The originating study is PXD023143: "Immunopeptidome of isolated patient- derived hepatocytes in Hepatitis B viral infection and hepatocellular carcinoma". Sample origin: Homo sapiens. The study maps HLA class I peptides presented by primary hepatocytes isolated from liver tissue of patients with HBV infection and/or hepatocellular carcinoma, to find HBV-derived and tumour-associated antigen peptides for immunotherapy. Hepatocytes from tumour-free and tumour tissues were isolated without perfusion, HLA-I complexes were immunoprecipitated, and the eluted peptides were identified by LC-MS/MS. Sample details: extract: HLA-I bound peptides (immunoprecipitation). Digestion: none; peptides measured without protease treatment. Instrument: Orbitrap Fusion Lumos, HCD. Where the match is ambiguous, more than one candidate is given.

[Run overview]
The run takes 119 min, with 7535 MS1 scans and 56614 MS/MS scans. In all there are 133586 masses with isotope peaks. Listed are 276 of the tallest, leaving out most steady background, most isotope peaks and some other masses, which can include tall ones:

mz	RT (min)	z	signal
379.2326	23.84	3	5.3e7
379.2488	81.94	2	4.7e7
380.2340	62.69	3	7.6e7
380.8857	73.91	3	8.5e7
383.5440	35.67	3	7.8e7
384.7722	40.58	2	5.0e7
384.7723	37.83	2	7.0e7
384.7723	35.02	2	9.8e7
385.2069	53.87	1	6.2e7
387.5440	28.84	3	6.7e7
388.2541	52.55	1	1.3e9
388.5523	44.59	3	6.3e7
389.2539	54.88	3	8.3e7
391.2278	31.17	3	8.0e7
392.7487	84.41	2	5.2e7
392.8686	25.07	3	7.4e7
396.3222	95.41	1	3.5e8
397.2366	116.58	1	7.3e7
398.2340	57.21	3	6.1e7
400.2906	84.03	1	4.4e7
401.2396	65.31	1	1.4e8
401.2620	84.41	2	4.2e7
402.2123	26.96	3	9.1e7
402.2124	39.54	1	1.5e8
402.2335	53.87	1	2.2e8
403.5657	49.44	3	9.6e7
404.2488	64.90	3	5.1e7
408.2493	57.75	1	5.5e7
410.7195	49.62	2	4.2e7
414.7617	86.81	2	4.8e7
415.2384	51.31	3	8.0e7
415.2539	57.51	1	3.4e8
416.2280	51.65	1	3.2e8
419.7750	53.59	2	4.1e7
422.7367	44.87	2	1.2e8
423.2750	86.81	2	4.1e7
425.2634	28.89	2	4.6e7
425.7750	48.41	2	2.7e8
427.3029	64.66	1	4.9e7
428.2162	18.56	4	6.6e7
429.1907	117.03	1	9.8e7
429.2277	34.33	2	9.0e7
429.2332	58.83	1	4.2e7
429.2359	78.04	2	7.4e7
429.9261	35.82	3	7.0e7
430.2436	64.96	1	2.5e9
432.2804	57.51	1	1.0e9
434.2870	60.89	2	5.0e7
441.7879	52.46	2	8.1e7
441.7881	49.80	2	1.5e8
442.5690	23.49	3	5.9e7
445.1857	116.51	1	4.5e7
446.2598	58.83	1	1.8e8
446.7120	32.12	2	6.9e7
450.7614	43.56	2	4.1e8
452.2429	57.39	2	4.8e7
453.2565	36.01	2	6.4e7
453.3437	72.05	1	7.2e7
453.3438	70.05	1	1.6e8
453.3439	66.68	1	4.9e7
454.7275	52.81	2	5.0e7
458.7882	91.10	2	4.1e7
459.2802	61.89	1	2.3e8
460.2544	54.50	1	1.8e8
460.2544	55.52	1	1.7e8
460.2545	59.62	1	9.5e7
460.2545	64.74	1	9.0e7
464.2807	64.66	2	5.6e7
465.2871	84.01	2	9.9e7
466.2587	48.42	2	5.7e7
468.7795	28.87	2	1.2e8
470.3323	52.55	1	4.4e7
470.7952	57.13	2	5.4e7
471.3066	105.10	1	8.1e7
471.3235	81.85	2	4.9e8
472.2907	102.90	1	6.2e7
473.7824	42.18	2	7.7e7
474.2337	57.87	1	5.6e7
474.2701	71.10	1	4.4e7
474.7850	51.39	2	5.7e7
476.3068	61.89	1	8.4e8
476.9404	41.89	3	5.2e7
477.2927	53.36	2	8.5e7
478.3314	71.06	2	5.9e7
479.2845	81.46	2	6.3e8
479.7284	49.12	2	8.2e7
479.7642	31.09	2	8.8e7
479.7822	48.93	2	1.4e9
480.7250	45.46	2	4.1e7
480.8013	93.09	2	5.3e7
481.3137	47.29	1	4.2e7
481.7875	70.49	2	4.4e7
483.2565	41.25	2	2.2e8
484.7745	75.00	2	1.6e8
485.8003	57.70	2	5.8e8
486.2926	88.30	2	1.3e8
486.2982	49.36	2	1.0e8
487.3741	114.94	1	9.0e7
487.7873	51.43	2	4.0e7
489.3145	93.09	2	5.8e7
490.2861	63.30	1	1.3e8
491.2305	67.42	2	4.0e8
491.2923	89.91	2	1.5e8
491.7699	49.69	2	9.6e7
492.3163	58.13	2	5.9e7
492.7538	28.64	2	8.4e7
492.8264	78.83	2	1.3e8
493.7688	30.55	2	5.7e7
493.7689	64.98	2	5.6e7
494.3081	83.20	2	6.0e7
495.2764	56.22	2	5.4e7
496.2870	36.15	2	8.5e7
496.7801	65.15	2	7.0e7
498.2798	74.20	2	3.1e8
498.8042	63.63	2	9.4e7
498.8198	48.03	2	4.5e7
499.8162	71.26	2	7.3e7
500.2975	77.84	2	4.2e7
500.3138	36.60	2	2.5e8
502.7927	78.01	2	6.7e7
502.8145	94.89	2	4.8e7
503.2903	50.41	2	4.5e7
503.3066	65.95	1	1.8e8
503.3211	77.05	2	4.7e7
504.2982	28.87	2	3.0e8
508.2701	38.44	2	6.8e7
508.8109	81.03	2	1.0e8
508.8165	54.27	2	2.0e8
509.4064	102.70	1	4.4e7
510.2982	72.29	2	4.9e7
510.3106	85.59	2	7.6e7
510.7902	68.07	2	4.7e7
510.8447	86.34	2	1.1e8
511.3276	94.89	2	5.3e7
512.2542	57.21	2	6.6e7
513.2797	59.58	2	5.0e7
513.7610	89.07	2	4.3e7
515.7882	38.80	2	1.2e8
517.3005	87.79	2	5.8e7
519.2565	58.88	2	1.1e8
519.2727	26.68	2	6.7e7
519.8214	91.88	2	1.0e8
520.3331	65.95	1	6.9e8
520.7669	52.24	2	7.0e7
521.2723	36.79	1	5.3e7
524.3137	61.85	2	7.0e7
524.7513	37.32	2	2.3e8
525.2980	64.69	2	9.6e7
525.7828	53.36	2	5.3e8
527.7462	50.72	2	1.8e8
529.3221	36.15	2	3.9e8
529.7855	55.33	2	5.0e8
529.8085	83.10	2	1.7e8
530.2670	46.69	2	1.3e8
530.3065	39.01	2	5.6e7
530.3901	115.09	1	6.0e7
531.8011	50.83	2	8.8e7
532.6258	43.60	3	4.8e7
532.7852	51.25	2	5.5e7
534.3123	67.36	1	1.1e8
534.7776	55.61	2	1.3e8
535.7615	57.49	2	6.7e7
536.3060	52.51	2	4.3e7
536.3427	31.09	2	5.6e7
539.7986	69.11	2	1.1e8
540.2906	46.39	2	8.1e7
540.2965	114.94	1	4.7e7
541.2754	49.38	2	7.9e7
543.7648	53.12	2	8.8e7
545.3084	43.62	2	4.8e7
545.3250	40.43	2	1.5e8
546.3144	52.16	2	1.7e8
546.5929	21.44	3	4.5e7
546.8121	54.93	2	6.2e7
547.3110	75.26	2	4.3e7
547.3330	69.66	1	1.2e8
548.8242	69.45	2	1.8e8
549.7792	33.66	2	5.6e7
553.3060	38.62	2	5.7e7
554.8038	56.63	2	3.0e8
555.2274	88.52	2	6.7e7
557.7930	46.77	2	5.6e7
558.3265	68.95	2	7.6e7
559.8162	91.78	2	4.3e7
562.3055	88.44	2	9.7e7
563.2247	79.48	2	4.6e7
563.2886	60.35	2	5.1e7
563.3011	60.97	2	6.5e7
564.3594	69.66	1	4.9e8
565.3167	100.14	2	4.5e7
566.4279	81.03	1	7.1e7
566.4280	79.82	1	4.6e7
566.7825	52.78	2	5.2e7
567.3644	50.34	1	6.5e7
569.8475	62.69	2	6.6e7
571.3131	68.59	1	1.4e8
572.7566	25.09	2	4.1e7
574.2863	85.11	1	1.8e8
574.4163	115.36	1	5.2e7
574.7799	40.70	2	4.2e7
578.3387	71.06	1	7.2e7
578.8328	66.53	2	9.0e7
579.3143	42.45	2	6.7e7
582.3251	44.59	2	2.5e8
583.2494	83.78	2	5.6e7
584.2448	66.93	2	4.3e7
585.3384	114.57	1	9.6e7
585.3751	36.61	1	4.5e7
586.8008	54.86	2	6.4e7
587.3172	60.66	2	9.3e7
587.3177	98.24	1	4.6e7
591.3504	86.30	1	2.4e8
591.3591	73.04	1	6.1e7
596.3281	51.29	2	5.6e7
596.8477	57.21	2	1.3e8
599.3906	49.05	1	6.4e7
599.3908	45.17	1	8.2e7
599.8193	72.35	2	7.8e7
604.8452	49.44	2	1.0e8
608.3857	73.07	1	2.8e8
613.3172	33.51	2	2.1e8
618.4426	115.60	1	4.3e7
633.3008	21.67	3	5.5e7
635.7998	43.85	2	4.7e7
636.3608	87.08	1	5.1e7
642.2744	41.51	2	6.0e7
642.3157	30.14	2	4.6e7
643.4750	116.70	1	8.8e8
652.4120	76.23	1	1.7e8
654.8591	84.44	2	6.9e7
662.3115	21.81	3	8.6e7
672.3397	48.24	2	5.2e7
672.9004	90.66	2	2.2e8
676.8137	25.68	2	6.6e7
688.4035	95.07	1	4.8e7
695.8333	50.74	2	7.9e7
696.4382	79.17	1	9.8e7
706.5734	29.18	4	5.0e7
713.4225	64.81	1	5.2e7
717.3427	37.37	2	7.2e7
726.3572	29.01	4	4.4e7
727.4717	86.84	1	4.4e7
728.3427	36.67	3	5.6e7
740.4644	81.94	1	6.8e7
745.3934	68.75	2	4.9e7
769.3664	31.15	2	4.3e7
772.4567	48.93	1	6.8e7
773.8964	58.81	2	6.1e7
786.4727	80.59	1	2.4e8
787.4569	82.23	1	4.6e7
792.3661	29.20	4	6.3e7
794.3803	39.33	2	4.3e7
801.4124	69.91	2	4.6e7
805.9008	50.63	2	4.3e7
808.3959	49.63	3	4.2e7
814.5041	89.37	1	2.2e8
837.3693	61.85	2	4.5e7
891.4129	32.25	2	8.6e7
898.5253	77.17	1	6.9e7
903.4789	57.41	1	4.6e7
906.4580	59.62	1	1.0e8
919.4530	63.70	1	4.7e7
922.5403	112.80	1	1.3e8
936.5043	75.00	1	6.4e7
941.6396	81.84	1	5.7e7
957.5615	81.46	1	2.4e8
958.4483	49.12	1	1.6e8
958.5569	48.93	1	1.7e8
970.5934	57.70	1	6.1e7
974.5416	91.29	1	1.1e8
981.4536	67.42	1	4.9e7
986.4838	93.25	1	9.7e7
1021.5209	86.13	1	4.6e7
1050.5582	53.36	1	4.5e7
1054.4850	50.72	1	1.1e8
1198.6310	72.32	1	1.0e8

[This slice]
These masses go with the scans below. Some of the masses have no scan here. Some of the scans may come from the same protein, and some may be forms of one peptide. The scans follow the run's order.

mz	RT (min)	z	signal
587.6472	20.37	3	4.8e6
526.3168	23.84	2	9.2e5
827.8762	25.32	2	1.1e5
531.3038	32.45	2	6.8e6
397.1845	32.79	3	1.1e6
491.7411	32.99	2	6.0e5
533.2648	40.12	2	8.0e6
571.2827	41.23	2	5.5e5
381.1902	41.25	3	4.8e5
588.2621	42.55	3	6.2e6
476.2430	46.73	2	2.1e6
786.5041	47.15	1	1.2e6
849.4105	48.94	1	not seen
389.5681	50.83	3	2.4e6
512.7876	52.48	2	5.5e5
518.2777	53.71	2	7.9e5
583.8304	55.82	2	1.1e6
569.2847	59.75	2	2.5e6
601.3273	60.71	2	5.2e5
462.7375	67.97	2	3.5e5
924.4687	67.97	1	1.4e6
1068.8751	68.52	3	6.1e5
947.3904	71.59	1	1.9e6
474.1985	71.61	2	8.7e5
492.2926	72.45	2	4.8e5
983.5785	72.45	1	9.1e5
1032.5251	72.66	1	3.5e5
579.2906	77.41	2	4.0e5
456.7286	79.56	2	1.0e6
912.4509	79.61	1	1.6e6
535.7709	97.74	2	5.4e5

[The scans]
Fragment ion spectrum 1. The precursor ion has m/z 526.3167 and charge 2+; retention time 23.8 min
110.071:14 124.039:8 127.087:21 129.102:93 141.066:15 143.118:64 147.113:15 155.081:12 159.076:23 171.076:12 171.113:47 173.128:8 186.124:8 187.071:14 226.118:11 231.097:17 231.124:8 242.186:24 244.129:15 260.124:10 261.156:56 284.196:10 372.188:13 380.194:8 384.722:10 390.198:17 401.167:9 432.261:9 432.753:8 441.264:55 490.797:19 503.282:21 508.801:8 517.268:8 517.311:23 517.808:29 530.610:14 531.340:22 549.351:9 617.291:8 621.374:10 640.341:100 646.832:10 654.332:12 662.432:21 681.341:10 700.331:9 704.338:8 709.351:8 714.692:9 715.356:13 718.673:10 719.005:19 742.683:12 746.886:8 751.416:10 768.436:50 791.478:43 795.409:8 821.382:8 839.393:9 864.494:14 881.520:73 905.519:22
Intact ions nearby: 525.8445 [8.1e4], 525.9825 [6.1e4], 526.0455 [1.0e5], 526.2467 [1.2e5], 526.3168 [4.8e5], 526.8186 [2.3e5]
Assignments:
| m/z | ion |
|---|---|
| 110.07 | immonium H |
| 129.10 | y1-H2O+ |
| 143.12 | a2+ |
| 147.11 | y1+ |
| 171.11 | b2+ |
| 242.19 | int. LK |
| 244.13 | y2-NH3+ |
| 261.16 | y2+ |
| 284.20 | b3+ |
| 372.19 | y3-H2O+ |
| 380.19 | int. HIE |
| 384.72 | y6++ |
| 390.20 | y3+ |
| 432.26 | y7-H2O++ |
| 432.75 | y7-NH3++ |
| 441.26 | y7++ |
| 490.80 | y8++ |
| 503.28 | y4+ |
| 517.31 | precursor-H2O++ |
| 517.81 | precursor-NH3++ |
| 531.34 | b5-H2O+ |
| 549.35 | b5+ |
| 640.34 | y5+ |
| 662.43 | b6+ |
| 751.42 | y6-NH3+ |
| 768.44 | y6+ |
| 791.48 | b7+ |
| 864.49 | y7-NH3+ |
| 881.52 | y7+ |
| 905.52 | b8+ |
Call: AVLKHIENK
Posterior probability: 99%

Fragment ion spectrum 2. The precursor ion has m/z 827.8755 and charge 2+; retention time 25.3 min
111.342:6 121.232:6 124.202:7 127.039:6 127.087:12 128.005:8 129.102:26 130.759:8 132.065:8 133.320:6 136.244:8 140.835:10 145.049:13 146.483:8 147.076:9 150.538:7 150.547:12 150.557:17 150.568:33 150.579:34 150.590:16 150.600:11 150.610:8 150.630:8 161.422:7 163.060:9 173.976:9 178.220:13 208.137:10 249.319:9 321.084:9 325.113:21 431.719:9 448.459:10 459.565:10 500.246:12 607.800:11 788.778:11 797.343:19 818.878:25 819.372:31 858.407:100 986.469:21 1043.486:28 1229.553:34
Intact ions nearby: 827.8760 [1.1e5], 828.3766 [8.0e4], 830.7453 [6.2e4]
Assignments: no assignments
Call: unknown

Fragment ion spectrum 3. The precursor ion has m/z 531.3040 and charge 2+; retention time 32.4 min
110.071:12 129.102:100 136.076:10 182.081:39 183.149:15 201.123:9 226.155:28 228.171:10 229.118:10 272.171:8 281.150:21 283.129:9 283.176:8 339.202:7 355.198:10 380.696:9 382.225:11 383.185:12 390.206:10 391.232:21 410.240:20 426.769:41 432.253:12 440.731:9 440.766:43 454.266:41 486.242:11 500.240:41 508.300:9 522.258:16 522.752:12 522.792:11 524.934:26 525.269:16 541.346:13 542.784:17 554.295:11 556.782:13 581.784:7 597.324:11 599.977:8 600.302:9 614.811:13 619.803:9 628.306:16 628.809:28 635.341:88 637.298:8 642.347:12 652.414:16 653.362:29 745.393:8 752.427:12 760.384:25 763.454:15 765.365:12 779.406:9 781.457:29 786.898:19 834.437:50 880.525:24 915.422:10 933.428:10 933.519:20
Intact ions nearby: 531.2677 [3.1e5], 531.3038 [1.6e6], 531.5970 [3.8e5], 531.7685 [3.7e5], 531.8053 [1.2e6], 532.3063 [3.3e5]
Assignments:
| m/z | ion |
|---|---|
| 136.08 | immonium Y |
| 182.08 | y1+ |
| 228.17 | b2+ |
| 281.15 | y2+ |
| 355.20 | int. PKE |
| 382.23 | b7-H2O++ |
| 391.23 | b7++ |
| 410.24 | b4-NH3+ |
| 432.25 | b8-NH3++ |
| 440.77 | b8++ |
| 454.27 | int. PKEV |
| 522.79 | precursor-NH3++ |
| 635.34 | y5+ |
| 652.41 | b6+ |
| 745.39 | y6-H2O+ |
| 763.45 | b7-H2O+ |
| 781.46 | b7+ |
| 834.44 | y7+ |
| 880.53 | b8+ |
Call: KVAQPKEVY
Posterior probability: 99%

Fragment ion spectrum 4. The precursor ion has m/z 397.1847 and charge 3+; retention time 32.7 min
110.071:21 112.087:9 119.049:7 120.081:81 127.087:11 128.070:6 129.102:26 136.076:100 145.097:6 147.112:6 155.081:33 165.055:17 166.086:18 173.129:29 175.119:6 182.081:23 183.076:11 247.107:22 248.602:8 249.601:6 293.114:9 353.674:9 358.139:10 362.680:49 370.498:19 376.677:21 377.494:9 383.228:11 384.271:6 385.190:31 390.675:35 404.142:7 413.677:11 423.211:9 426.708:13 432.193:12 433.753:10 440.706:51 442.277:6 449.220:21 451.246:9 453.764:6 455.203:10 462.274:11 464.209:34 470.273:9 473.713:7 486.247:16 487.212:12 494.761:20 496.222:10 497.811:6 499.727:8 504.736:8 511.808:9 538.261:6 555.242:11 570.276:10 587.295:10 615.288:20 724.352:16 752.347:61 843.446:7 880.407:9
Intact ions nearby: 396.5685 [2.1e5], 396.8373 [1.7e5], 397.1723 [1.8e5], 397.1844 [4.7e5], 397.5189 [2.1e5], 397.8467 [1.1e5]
Assignments:
| m/z | ion |
|---|---|
| 110.07 | immonium H |
| 136.08 | immonium Y |
| 182.08 | y1+ |
| 376.68 | b6++ |
| 432.19 | b7-NH3++ |
| 440.71 | b7++ |
| 496.22 | b9-NH3++ |
| 504.74 | b9++ |
| 724.35 | a6+ |
| 752.35 | b6+ |
| 880.41 | b7+ |
Call: HWNEGKQAGY
Posterior probability: 90%

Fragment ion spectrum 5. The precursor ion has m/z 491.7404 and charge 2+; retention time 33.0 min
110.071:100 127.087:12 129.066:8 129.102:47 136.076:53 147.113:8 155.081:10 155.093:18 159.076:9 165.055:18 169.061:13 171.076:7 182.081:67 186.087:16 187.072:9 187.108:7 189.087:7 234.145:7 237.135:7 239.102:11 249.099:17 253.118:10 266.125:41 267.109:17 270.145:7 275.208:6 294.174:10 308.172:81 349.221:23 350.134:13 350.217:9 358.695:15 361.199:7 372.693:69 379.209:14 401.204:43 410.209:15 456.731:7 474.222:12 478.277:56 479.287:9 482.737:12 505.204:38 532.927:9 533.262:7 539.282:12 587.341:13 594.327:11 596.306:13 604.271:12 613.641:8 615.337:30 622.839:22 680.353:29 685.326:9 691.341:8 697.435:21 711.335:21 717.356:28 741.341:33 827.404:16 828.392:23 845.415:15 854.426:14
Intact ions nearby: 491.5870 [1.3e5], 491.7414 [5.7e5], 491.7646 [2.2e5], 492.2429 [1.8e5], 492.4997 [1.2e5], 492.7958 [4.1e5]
Assignments:
| m/z | ion |
|---|---|
| 110.07 | immonium H |
| 136.08 | immonium Y |
| 159.08 | int. EG-CO |
| 169.06 | int. EG-H2O |
| 182.08 | y1+ |
| 187.07 | int. EG |
| 237.14 | int. VH |
| 239.10 | y2+ |
| 249.10 | b2-NH3+ |
| 266.13 | b2+ |
| 267.11 | int. HE |
| 308.17 | b5++ |
| 350.13 | y3-H2O+ |
| 350.22 | int. LVH |
| 361.20 | b3-H2O+ |
| 372.69 | b6++ |
| 379.21 | b3+ |
| 401.20 | b7++ |
| 478.28 | b4+ |
| 482.74 | precursor-H2O++ |
| 505.20 | y4+ |
| 587.34 | a5+ |
| 604.27 | y5+ |
| 615.34 | b5+ |
| 717.36 | y6+ |
| 827.40 | y7-H2O+ |
| 828.39 | y7-NH3+ |
| 845.42 | y7+ |
Call: HQLVHEGY
Posterior probability: 99%

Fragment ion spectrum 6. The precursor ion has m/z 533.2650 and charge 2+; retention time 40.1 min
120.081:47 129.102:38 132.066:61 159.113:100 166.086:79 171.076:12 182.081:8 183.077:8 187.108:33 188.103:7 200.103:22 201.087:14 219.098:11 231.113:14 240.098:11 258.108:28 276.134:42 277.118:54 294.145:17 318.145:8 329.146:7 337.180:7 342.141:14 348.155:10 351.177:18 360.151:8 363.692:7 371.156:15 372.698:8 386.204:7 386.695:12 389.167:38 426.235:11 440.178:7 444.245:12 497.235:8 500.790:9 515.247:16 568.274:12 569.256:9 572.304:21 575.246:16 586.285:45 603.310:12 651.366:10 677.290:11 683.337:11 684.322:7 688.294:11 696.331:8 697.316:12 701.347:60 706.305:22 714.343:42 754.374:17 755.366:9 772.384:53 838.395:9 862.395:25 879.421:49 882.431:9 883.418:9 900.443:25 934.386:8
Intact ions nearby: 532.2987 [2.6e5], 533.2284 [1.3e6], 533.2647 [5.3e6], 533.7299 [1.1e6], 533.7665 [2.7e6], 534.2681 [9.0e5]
Assignments:
| m/z | ion |
|---|---|
| 120.08 | immonium F |
| 159.11 | a2+ |
| 166.09 | y1+ |
| 183.08 | int. EA-H2O |
| 187.11 | b2+ |
| 200.10 | int. AQ |
| 201.09 | int. EA |
| 240.10 | int. EQ-H2O |
| 258.11 | int. EQ |
| 276.13 | y2-H2O+ |
| 277.12 | y2-NH3+ |
| 294.15 | y2+ |
| 329.15 | int. QEA |
| 348.16 | y3-NH3+ |
| 351.18 | b6++ |
| 386.20 | int. KEQ |
| 386.70 | b7++ |
| 426.24 | b4-H2O+ |
| 444.25 | b4+ |
| 515.25 | int. KEQE |
| 572.30 | b5+ |
| 683.34 | b6-H2O+ |
| 684.32 | b6-NH3+ |
| 701.35 | b6+ |
| 754.37 | b7-H2O+ |
| 772.38 | b7+ |
| 862.40 | y7-NH3+ |
| 879.42 | y7+ |
| 882.43 | b8-H2O+ |
| 883.42 | b8-NH3+ |
| 900.44 | b8+ |
Call: SVKEQEAQF
Posterior probability: 99%

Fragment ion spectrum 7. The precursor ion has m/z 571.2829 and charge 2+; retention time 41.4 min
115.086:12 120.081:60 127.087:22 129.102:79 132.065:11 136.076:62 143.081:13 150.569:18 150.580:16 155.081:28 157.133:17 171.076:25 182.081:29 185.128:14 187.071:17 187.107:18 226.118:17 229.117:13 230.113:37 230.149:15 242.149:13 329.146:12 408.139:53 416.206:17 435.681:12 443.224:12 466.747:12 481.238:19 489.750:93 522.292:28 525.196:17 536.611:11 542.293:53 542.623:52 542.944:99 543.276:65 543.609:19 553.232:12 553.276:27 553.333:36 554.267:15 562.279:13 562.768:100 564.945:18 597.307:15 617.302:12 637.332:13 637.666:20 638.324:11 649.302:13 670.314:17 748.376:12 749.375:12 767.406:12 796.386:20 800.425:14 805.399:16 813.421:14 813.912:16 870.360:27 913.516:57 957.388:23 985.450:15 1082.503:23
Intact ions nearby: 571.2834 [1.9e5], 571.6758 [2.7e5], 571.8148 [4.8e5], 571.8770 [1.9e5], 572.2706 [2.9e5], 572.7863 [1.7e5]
Assignments:
| m/z | ion |
|---|---|
| 120.08 | immonium F |
| 136.08 | immonium Y |
| 182.08 | y1+ |
| 329.15 | y2+ |
| 416.21 | b3+ |
| 562.28 | precursor-H2O++ |
| 562.77 | precursor-NH3++ |
| 796.39 | b7-NH3+ |
| 813.42 | b7+ |
| 985.45 | y8+ |
Call: RMQPRGSFY
Posterior probability: 95%

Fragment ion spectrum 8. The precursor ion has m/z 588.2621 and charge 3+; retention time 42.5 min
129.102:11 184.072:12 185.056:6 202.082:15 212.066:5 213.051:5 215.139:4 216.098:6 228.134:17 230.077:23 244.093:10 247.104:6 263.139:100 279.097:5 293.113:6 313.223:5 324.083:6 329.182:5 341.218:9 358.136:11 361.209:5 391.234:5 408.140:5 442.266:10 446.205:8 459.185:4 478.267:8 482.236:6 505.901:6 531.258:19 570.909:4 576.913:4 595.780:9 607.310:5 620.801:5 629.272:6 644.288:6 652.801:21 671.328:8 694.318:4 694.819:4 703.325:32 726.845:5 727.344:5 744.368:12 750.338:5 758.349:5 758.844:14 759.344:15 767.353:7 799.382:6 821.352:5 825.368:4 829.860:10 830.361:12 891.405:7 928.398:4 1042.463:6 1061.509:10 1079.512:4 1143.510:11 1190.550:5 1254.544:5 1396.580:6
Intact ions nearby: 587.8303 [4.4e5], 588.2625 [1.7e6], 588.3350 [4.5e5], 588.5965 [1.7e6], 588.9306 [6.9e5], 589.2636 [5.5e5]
Assignments: no assignments
Call: no reliable match

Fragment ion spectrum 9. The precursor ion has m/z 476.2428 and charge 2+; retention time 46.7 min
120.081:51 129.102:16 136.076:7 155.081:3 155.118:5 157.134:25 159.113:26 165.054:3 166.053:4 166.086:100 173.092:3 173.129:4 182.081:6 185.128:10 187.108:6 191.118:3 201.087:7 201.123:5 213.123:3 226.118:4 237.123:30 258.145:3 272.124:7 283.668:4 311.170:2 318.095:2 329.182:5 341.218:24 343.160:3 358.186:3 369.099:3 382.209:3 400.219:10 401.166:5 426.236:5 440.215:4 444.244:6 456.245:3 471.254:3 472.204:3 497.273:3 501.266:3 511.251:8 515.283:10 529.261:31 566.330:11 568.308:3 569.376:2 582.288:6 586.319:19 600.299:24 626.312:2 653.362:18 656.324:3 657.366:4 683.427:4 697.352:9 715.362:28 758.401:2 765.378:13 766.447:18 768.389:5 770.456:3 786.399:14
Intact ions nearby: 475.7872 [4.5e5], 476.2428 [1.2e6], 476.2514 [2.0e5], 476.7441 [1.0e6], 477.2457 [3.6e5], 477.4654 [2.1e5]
Assignments:
| m/z | ion |
|---|---|
| 120.08 | immonium F |
| 159.11 | a2+ |
| 166.09 | y1+ |
| 173.09 | int. EA-CO |
| 187.11 | b2+ |
| 201.09 | int. EA |
| 237.12 | y2+ |
| 258.15 | b5++ |
| 272.12 | int. EAA |
| 311.17 | int. KEA-H2O |
| 329.18 | int. KEA |
| 343.16 | int. AAEA |
| 358.19 | b7++ |
| 400.22 | int. KEAA |
| 401.17 | int. EAAE |
| 426.24 | b4-H2O+ |
| 444.24 | b4+ |
| 497.27 | b5-H2O+ |
| 515.28 | b5+ |
| 568.31 | b6-H2O+ |
| 586.32 | b6+ |
| 697.35 | b7-H2O+ |
| 715.36 | b7+ |
| 758.40 | a8+ |
| 765.38 | y7+ |
| 768.39 | b8-H2O+ |
| 786.40 | b8+ |
Call: SVKEAAEAF
Posterior probability: 99%

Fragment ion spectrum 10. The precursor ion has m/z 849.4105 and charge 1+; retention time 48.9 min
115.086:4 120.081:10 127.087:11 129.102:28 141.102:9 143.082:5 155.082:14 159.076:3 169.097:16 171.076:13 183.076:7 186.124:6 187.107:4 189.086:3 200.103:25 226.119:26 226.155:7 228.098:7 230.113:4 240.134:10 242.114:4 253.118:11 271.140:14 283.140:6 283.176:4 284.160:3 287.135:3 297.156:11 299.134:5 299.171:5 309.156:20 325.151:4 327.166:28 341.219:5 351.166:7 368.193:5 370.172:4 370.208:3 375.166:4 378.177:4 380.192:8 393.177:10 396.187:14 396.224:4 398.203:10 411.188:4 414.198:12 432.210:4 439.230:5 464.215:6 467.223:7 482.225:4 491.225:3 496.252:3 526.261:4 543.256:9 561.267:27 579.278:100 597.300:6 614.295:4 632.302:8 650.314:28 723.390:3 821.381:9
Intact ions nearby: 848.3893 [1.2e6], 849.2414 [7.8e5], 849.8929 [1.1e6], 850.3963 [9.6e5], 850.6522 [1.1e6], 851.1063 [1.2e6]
Assignments:
| m/z | ion |
|---|---|
| 120.08 | immonium F |
| 141.10 | int. AP-CO |
| 159.08 | int. GT |
| 169.10 | int. AP |
| 171.08 | int. TS-H2O |
| 189.09 | int. TS |
| 200.10 | b2+ |
| 226.12 | int. PAG |
| 230.11 | int. AGT |
| 240.13 | int. APA |
| 253.12 | y2+ |
| 271.14 | b3+ |
| 297.16 | int. QAP |
| 327.17 | int. PAGT |
| 351.17 | b4-NH3+ |
| 368.19 | b4+ |
| 393.18 | y4-H2O+ |
| 411.19 | y4+ |
| 414.20 | int. PAGTS |
| 439.23 | b5+ |
| 464.22 | y5-H2O+ |
| 482.23 | y5+ |
| 496.25 | b6+ |
| 561.27 | y6-H2O+ |
| 579.28 | y6+ |
| 597.30 | b7+ |
| 632.30 | y7-H2O+ |
| 650.31 | y7+ |
Call: AQAPAGTSF
Posterior probability: 99%

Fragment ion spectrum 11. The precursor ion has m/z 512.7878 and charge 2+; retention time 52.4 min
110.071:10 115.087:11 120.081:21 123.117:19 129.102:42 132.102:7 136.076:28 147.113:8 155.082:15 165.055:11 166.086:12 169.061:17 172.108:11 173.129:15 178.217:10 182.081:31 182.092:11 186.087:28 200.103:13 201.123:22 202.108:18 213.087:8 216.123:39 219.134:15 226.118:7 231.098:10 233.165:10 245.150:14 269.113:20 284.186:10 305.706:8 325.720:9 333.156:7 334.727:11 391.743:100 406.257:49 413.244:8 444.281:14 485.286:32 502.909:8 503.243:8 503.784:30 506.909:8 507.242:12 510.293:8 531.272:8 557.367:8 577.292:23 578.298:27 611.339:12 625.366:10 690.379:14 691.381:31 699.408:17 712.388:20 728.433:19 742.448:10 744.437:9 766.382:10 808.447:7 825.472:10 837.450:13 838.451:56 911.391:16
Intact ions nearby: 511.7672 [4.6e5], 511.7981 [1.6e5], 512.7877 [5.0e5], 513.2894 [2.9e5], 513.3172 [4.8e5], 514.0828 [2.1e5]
Assignments:
| m/z | ion |
|---|---|
| 136.08 | immonium Y |
| 172.11 | a2+ |
| 182.08 | y1+ |
| 182.09 | b2-H2O+ |
| 200.10 | b2+ |
| 269.11 | y2+ |
| 413.24 | y7++ |
| 503.78 | precursor-H2O++ |
| 510.29 | y4+ |
| 611.34 | y5+ |
| 625.37 | b6-H2O+ |
| 712.39 | y6+ |
| 808.45 | y7-NH3+ |
| 825.47 | y7+ |
Call: QAITTKISY
Posterior probability: 99%

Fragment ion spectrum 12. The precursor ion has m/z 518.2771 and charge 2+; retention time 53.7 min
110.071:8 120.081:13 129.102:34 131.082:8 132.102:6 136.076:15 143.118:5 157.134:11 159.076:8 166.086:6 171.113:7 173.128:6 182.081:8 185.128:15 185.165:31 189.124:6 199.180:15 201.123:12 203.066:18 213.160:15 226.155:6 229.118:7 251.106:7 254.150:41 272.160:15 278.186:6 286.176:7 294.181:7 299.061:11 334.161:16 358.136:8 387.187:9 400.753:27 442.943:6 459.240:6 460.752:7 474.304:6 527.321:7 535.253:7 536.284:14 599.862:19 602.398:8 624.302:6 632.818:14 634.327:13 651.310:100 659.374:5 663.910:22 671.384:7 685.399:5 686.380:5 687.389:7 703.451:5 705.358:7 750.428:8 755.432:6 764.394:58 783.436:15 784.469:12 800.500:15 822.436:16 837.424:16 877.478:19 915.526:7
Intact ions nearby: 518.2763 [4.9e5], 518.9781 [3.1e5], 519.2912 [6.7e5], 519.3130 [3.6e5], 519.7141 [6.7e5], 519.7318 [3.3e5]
Assignments:
| m/z | ion |
|---|---|
| 120.08 | immonium F |
| 129.10 | y1-H2O+ |
| 131.08 | a2+ |
| 159.08 | b2+ |
| 254.15 | b3-H2O+ |
| 272.16 | b3+ |
| 294.18 | y2+ |
| 358.14 | int. DNQ |
| 536.28 | y4+ |
| 651.31 | y5+ |
| 764.39 | y6+ |
| 877.48 | y7+ |
Call: GTLIDNQFK
Posterior probability: 99%

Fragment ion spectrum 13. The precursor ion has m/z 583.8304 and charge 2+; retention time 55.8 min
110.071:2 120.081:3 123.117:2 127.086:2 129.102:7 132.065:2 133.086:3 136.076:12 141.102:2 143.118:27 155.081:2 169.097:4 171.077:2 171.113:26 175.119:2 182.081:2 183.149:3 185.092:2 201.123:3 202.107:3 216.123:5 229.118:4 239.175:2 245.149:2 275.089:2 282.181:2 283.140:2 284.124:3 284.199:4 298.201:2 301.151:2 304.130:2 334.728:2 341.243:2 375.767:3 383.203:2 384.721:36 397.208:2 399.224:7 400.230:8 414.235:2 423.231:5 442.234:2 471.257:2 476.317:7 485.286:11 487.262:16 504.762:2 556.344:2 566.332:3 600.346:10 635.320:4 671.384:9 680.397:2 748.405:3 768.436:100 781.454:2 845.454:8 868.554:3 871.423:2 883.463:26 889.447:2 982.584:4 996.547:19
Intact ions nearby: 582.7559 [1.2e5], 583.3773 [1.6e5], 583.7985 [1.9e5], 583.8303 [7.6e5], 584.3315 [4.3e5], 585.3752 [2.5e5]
Assignments:
| m/z | ion |
|---|---|
| 141.10 | int. PA-CO |
| 143.12 | a2+ |
| 169.10 | int. PA |
| 171.11 | b2+ |
| 175.12 | y1+ |
| 185.09 | int. SP |
| 201.12 | int. LS |
| 229.12 | int. LD |
| 282.18 | int. PAL |
| 284.12 | int. DPA |
| 284.20 | b3+ |
| 383.20 | y3-NH3+ |
| 384.72 | y7++ |
| 397.21 | int. LDPA |
| 399.22 | b4+ |
| 400.23 | y3+ |
| 442.23 | y8++ |
| 487.26 | y4+ |
| 600.35 | y5+ |
| 671.38 | y6+ |
| 680.40 | b7+ |
| 768.44 | y7+ |
| 883.46 | y8+ |
| 996.55 | y9+ |
Call: AVLDPALSPQR
Posterior probability: 99%

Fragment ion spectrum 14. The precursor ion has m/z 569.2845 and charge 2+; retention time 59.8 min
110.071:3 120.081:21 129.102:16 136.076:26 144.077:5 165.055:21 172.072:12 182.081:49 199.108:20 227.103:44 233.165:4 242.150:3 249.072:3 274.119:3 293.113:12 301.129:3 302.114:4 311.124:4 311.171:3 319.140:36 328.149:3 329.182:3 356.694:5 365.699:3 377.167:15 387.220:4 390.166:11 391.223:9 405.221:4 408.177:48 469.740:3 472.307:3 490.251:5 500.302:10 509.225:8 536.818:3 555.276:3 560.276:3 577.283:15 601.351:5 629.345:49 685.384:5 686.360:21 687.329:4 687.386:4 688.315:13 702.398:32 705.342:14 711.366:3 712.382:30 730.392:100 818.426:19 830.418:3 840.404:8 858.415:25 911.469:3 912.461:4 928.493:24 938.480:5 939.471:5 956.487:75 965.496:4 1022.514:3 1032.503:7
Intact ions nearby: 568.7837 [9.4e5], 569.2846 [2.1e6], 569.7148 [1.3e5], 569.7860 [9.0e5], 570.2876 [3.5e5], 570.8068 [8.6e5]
Assignments:
| m/z | ion |
|---|---|
| 136.08 | immonium Y |
| 182.08 | y1+ |
| 199.11 | int. TP |
| 227.10 | int. PE |
| 293.11 | y2-H2O+ |
| 311.12 | y2+ |
| 328.15 | int. ETP |
| 356.69 | b6-H2O++ |
| 365.70 | b6++ |
| 387.22 | b3+ |
| 390.17 | y3-H2O+ |
| 405.22 | b7-H2O++ |
| 408.18 | y3+ |
| 469.74 | b8-H2O++ |
| 472.31 | a4+ |
| 500.30 | b4+ |
| 509.23 | y4+ |
| 560.28 | precursor-H2O++ |
| 601.35 | a5+ |
| 629.35 | b5+ |
| 702.40 | a6+ |
| 712.38 | b6-H2O+ |
| 730.39 | b6+ |
| 928.49 | a8+ |
| 938.48 | b8-H2O+ |
| 956.49 | b8+ |
Call: RVMLETPEY
Posterior probability: 99%

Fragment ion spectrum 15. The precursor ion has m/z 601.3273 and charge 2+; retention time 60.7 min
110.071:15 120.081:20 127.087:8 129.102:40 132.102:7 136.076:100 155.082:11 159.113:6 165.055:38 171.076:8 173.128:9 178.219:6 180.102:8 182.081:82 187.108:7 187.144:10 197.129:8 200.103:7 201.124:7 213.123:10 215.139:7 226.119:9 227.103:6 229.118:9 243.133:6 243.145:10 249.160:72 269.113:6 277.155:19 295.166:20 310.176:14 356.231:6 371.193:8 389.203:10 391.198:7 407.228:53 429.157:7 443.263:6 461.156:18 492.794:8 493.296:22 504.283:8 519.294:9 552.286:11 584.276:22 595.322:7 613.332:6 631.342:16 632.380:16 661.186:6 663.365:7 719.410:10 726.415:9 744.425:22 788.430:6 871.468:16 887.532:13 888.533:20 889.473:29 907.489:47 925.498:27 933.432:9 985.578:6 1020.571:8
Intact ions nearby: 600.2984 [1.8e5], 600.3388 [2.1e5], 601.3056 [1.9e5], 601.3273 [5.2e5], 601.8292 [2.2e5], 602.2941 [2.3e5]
Assignments:
| m/z | ion |
|---|---|
| 136.08 | immonium Y |
| 173.13 | int. IS-CO |
| 182.08 | y1+ |
| 187.14 | int. TL-CO |
| 197.13 | int. TL-H2O |
| 201.12 | int. IS |
| 215.14 | int. TL |
| 243.15 | int. NK |
| 249.16 | a2+ |
| 277.16 | b2+ |
| 295.17 | y2+ |
| 356.23 | int. INK |
| 389.20 | int. ISST |
| 391.20 | b3+ |
| 443.26 | int. NKIS |
| 519.29 | b4+ |
| 632.38 | b5+ |
| 719.41 | b6+ |
| 788.43 | b7-H2O+ |
| 889.47 | b8-H2O+ |
| 907.49 | b8+ |
| 925.50 | y8+ |
| 1020.57 | b9+ |
Call: YINKISSTLY
Posterior probability: 99%

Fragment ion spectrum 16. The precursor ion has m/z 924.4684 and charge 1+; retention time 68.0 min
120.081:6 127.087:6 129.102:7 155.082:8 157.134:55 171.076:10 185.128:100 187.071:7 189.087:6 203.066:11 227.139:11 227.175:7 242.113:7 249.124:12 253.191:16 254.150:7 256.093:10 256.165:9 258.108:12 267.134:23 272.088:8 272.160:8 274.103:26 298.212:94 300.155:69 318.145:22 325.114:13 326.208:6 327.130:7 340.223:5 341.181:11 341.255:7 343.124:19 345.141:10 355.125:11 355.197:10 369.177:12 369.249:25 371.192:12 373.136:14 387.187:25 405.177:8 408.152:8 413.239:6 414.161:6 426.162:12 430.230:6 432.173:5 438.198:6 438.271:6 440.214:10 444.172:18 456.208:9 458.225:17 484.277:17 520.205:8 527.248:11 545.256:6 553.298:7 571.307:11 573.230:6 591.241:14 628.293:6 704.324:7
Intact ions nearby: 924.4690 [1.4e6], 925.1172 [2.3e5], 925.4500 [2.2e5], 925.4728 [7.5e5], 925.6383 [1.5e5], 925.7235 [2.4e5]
Assignments:
| m/z | ion |
|---|---|
| 120.08 | immonium F |
| 157.13 | a2+ |
| 185.13 | b2+ |
| 249.12 | y2-H2O+ |
| 256.09 | int. ADS-H2O |
| 267.13 | y2+ |
| 274.10 | int. ADS |
| 298.21 | b3+ |
| 300.16 | int. IAD |
| 341.26 | a4+ |
| 369.25 | b4+ |
| 387.19 | int. IADS |
| 413.24 | int. IIAD |
| 484.28 | b5+ |
| 553.30 | b6-H2O+ |
| 571.31 | b6+ |
Call: AIIADSSTF
Posterior probability: 99%

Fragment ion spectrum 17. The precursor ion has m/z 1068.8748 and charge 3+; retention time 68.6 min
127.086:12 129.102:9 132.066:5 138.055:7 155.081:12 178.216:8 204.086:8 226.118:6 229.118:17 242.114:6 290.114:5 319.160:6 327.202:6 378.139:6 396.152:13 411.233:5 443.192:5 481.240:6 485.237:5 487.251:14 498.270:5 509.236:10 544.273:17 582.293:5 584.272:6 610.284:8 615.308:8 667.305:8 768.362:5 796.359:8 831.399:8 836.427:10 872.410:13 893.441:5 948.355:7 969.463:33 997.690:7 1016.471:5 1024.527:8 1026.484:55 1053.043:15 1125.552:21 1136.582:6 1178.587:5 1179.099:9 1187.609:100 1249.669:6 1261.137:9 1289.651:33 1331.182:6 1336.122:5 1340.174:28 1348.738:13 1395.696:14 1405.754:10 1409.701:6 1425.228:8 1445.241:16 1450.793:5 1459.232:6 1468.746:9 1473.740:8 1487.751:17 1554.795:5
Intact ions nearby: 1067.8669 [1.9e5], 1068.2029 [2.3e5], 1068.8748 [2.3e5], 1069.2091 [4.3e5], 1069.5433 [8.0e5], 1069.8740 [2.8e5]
Assignments: no assignments
Call: unassigned

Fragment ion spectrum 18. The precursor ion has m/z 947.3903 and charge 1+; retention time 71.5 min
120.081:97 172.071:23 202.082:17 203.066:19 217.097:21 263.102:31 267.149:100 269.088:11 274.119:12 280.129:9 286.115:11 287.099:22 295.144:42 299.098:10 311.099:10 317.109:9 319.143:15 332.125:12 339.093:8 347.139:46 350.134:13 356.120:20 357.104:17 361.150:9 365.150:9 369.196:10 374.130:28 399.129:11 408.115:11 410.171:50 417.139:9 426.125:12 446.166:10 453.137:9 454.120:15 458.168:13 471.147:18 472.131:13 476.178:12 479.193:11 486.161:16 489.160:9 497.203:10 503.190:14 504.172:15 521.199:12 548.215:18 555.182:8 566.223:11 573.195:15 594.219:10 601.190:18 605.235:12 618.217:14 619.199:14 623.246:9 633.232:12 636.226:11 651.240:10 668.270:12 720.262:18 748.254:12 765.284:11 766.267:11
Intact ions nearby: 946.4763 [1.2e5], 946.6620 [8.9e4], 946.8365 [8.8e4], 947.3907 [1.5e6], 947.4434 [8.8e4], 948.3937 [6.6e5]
Assignments:
| m/z | ion |
|---|---|
| 120.08 | immonium F |
| 267.15 | a2+ |
| 280.13 | y2+ |
| 286.12 | int. NGN |
| 295.14 | b2+ |
| 299.10 | int. DSN-H2O |
| 317.11 | int. DSN |
| 319.14 | y3-H2O+ |
| 332.13 | int. FDS-H2O |
| 350.13 | int. FDS |
| 374.13 | int. DSNG |
| 410.17 | b3+ |
| 479.19 | b4-H2O+ |
| 497.20 | b4+ |
| 521.20 | y5-NH3+ |
| 594.22 | b5-NH3+ |
| 636.23 | y6-NH3+ |
| 651.24 | b6-NH3+ |
| 668.27 | b6+ |
| 765.28 | b7-NH3+ |
Call: FFDSNGNF
Posterior probability: 98%

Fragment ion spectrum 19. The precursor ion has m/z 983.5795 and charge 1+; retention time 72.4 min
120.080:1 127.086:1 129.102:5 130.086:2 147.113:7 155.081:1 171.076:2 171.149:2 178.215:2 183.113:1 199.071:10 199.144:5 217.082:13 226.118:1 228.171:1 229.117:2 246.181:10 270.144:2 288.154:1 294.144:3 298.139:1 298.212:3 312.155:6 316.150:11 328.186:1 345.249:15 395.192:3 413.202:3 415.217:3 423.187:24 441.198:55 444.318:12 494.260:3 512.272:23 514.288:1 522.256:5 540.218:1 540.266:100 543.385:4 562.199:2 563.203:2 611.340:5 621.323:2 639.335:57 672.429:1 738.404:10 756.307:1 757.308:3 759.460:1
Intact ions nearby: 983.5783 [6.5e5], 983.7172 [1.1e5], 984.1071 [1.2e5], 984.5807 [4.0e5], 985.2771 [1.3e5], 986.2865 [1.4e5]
Assignments:
| m/z | ion |
|---|---|
| 129.10 | y1-H2O+ |
| 147.11 | y1+ |
| 171.15 | int. VV-CO |
| 199.07 | int. SE-H2O |
| 199.14 | int. VV |
| 217.08 | int. SE |
| 228.17 | y2-H2O+ |
| 229.12 | int. EV |
| 246.18 | y2+ |
| 298.14 | int. SEV-H2O |
| 298.21 | int. VVV |
| 312.16 | b3+ |
| 316.15 | int. SEV |
| 328.19 | int. EVV |
| 345.25 | y3+ |
| 413.20 | a4+ |
| 415.22 | int. SEVV |
| 423.19 | b4-H2O+ |
| 441.20 | b4+ |
| 444.32 | y4+ |
| 512.27 | a5+ |
| 522.26 | b5-H2O+ |
| 540.27 | b5+ |
| 543.39 | y5+ |
| 611.34 | a6+ |
| 621.32 | b6-H2O+ |
| 639.34 | b6+ |
| 672.43 | y6+ |
| 738.40 | b7+ |
| 759.46 | y7+ |
Call: (-17.03)-QISEVVVVK
Posterior probability: 99%

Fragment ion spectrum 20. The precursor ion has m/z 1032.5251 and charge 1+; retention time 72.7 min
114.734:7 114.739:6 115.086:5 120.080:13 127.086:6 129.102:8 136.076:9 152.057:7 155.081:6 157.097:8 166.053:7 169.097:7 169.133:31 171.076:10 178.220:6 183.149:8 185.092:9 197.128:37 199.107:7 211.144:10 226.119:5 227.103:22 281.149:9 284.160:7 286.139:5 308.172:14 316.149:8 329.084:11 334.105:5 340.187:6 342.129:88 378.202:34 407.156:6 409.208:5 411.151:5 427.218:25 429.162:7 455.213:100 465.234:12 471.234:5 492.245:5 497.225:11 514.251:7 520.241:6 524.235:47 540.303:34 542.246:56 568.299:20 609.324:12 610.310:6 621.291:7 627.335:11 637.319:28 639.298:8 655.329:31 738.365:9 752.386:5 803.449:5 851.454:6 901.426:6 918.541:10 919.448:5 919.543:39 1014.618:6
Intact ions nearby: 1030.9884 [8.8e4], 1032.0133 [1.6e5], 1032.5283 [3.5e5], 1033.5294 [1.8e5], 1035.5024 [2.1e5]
Assignments:
| m/z | ion |
|---|---|
| 136.08 | immonium Y |
| 183.15 | a2+ |
| 211.14 | b2+ |
| 281.15 | y2+ |
| 284.16 | int. SPV |
| 316.15 | int. DLS |
| 340.19 | b3+ |
| 342.13 | int. PED |
| 378.20 | y3+ |
| 427.22 | a4+ |
| 455.21 | b4+ |
| 465.23 | y4+ |
| 540.30 | a5+ |
| 542.25 | int. PEDLS |
| 568.30 | b5+ |
| 627.34 | a6+ |
| 637.32 | b6-H2O+ |
| 639.30 | int. PEDLSP |
| 655.33 | b6+ |
| 752.39 | b7+ |
| 851.45 | b8+ |
| 901.43 | y8-H2O+ |
| 919.45 | y8+ |
Call: IPEDLSPVY
Posterior probability: 99%

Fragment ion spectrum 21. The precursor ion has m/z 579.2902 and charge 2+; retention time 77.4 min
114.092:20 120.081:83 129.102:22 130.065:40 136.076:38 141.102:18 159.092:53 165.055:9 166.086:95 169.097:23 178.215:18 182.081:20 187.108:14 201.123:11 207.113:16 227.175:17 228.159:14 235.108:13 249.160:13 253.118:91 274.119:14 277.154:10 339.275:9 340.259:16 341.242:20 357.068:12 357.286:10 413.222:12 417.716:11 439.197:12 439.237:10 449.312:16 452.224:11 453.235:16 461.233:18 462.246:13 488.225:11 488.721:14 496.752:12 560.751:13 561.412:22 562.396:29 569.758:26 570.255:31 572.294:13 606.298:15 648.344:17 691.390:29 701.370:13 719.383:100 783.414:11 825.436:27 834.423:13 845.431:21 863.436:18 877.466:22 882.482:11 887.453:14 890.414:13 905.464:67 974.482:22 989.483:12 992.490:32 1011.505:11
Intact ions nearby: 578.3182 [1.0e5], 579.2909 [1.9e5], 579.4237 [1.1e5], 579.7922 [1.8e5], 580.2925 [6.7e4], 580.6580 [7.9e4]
Assignments:
| m/z | ion |
|---|---|
| 120.08 | immonium F |
| 141.10 | a2+ |
| 159.09 | immonium W |
| 166.09 | y1+ |
| 169.10 | b2+ |
| 235.11 | y2-H2O+ |
| 253.12 | y2+ |
| 274.12 | int. WS |
| 439.20 | y3+ |
| 453.24 | b9++ |
| 462.25 | b5+ |
| 496.75 | b10++ |
| 606.30 | b7+ |
| 691.39 | a8+ |
| 701.37 | b8-H2O+ |
| 719.38 | b8+ |
| 877.47 | a9+ |
| 887.45 | b9-H2O+ |
| 890.41 | y8+ |
| 905.46 | b9+ |
| 974.48 | b10-H2O+ |
| 989.48 | y9+ |
| 992.49 | b10+ |
Call: APVGHSGIWSF
Posterior probability: 99%

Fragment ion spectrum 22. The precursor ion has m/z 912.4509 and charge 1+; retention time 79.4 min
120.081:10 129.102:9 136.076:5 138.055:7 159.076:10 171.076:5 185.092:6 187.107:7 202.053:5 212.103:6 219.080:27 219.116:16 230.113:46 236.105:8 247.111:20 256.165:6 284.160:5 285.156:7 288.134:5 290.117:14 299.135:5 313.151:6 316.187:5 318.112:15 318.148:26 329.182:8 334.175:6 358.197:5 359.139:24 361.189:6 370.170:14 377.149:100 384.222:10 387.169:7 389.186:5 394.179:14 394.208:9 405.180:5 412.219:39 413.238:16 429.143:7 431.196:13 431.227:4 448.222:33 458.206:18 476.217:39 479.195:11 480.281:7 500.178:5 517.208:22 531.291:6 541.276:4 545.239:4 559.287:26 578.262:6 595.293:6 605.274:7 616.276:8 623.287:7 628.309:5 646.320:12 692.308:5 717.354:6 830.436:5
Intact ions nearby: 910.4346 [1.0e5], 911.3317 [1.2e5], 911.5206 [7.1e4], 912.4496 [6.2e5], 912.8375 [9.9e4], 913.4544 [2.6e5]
Assignments:
| m/z | ion |
|---|---|
| 120.08 | immonium F |
| 159.08 | b2+ |
| 230.11 | b3+ |
| 290.12 | int. AAM(+15.99) |
| 313.15 | b4-CH4SO+ |
| 318.15 | int. AM(+15.99)V |
| 334.18 | int. VFS |
| 359.14 | b4-H2O+ |
| 377.15 | b4+ |
| 389.19 | int. AAM(+15.99)V |
| 394.18 | int. M(+15.99)VF |
| 412.22 | b5-CH4SO+ |
| 448.22 | a5+ |
| 458.21 | b5-H2O+ |
| 476.22 | b5+ |
| 559.29 | b6-CH4SO+ |
| 595.29 | a6+ |
| 605.27 | b6-H2O+ |
| 623.29 | b6+ |
| 646.32 | b7-CH4SO+ |
| 692.31 | b7-H2O+ |
| 717.35 | b8-CH4SO+ |
Call: SAAM(+15.99)VFSAL
Posterior probability: 99%

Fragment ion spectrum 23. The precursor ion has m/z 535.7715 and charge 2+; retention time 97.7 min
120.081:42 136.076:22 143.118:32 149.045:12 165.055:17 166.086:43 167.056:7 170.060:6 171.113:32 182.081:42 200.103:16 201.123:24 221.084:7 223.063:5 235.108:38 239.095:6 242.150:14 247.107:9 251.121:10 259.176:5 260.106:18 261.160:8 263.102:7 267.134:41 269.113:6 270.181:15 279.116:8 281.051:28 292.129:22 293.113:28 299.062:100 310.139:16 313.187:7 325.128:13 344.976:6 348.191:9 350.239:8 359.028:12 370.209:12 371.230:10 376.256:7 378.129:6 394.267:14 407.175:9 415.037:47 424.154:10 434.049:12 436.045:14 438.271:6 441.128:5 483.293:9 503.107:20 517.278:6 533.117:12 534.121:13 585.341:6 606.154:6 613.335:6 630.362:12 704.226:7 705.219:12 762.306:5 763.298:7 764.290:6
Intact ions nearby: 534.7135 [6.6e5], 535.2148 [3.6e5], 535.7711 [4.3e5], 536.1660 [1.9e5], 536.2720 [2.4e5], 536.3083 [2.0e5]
Assignments:
| m/z | ion |
|---|---|
| 120.08 | immonium F |
| 136.08 | immonium Y |
| 143.12 | a2+ |
| 171.11 | b2+ |
| 182.08 | y1+ |
| 242.15 | b3+ |
| 292.13 | y2-H2O+ |
| 293.11 | y2-NH3+ |
| 310.14 | y2+ |
| 313.19 | int. LAQ |
| 370.21 | b4+ |
| 407.18 | int. FMQ |
| 424.15 | y3-NH3+ |
| 483.29 | b5+ |
| 613.34 | b6-NH3+ |
| 630.36 | b6+ |
Call: GLAQIFMQY
Posterior probability: 99%

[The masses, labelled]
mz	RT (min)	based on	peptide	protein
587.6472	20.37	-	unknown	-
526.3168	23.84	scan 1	AVLKHIENK	VPS11
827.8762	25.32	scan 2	unknown	-
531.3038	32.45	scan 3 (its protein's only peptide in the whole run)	KVAQPKEVY	HNRNPDL (or a close relative) (rests on one peptide)
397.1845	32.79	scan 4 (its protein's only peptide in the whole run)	HWNEGKQAGY	ZFHX4 (rests on one peptide)
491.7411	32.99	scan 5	HQLVHEGY	PPP6C
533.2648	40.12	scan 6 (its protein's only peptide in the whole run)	SVKEQEAQF	CTNND1 (rests on one peptide)
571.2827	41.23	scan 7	RMQPRGSFY	ANKHD1
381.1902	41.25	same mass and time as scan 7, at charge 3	RMQPRGSFY	ANKHD1
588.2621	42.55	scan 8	unknown	-
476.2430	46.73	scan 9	SVKEAAEAF	SGK1
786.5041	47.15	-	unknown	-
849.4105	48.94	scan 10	AQAPAGTSF	ANKHD1
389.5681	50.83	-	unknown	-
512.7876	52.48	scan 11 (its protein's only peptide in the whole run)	QAITTKISY	CDIP1 (rests on one peptide)
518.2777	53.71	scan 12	GTLIDNQFK	STEEP1
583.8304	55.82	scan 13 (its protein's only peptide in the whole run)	AVLDPALSPQR	ZSWIM8 (rests on one peptide)
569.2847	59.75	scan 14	RVMLETPEY	CYRIB
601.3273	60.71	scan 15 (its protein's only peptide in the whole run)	YINKISSTLY	KRTCAP2 (rests on one peptide)
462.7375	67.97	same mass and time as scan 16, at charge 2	AIIADSSTF	EIF4G3
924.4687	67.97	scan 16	AIIADSSTF	EIF4G3
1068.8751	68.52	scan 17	unknown	-
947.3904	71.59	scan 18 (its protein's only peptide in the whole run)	FFDSNGNF	NGRN (rests on one peptide)
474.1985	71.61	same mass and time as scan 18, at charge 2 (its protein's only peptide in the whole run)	FFDSNGNF	NGRN (rests on one peptide)
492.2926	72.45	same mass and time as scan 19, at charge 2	(-17.03)-QISEVVVVK	CIRBP
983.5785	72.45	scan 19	(-17.03)-QISEVVVVK	CIRBP
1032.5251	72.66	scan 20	IPEDLSPVY	SPAG9
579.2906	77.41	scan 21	APVGHSGIWSF	ANKHD1
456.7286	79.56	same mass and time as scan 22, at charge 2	SAAM(+15.99)VFSAL	ATP6V0C
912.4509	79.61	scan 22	SAAM(+15.99)VFSAL	ATP6V0C
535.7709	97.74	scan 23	GLAQIFMQY	VPS11

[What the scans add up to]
- Scans 1 and 23: 2 peptides of Vacuolar protein sorting-associated protein 11 homolog (VPS11, Q9H270). These scans cover residues 386-394 and 740-748 of its 941 residues.
- Scans 7, 10 and 21: 3 peptides of Ankyrin repeat and KH domain-containing protein 1 (ANKHD1, Q8IWZ3). These scans cover residues 2136-2144, 2383-2391 and 2393-2403 of its 2542 residues.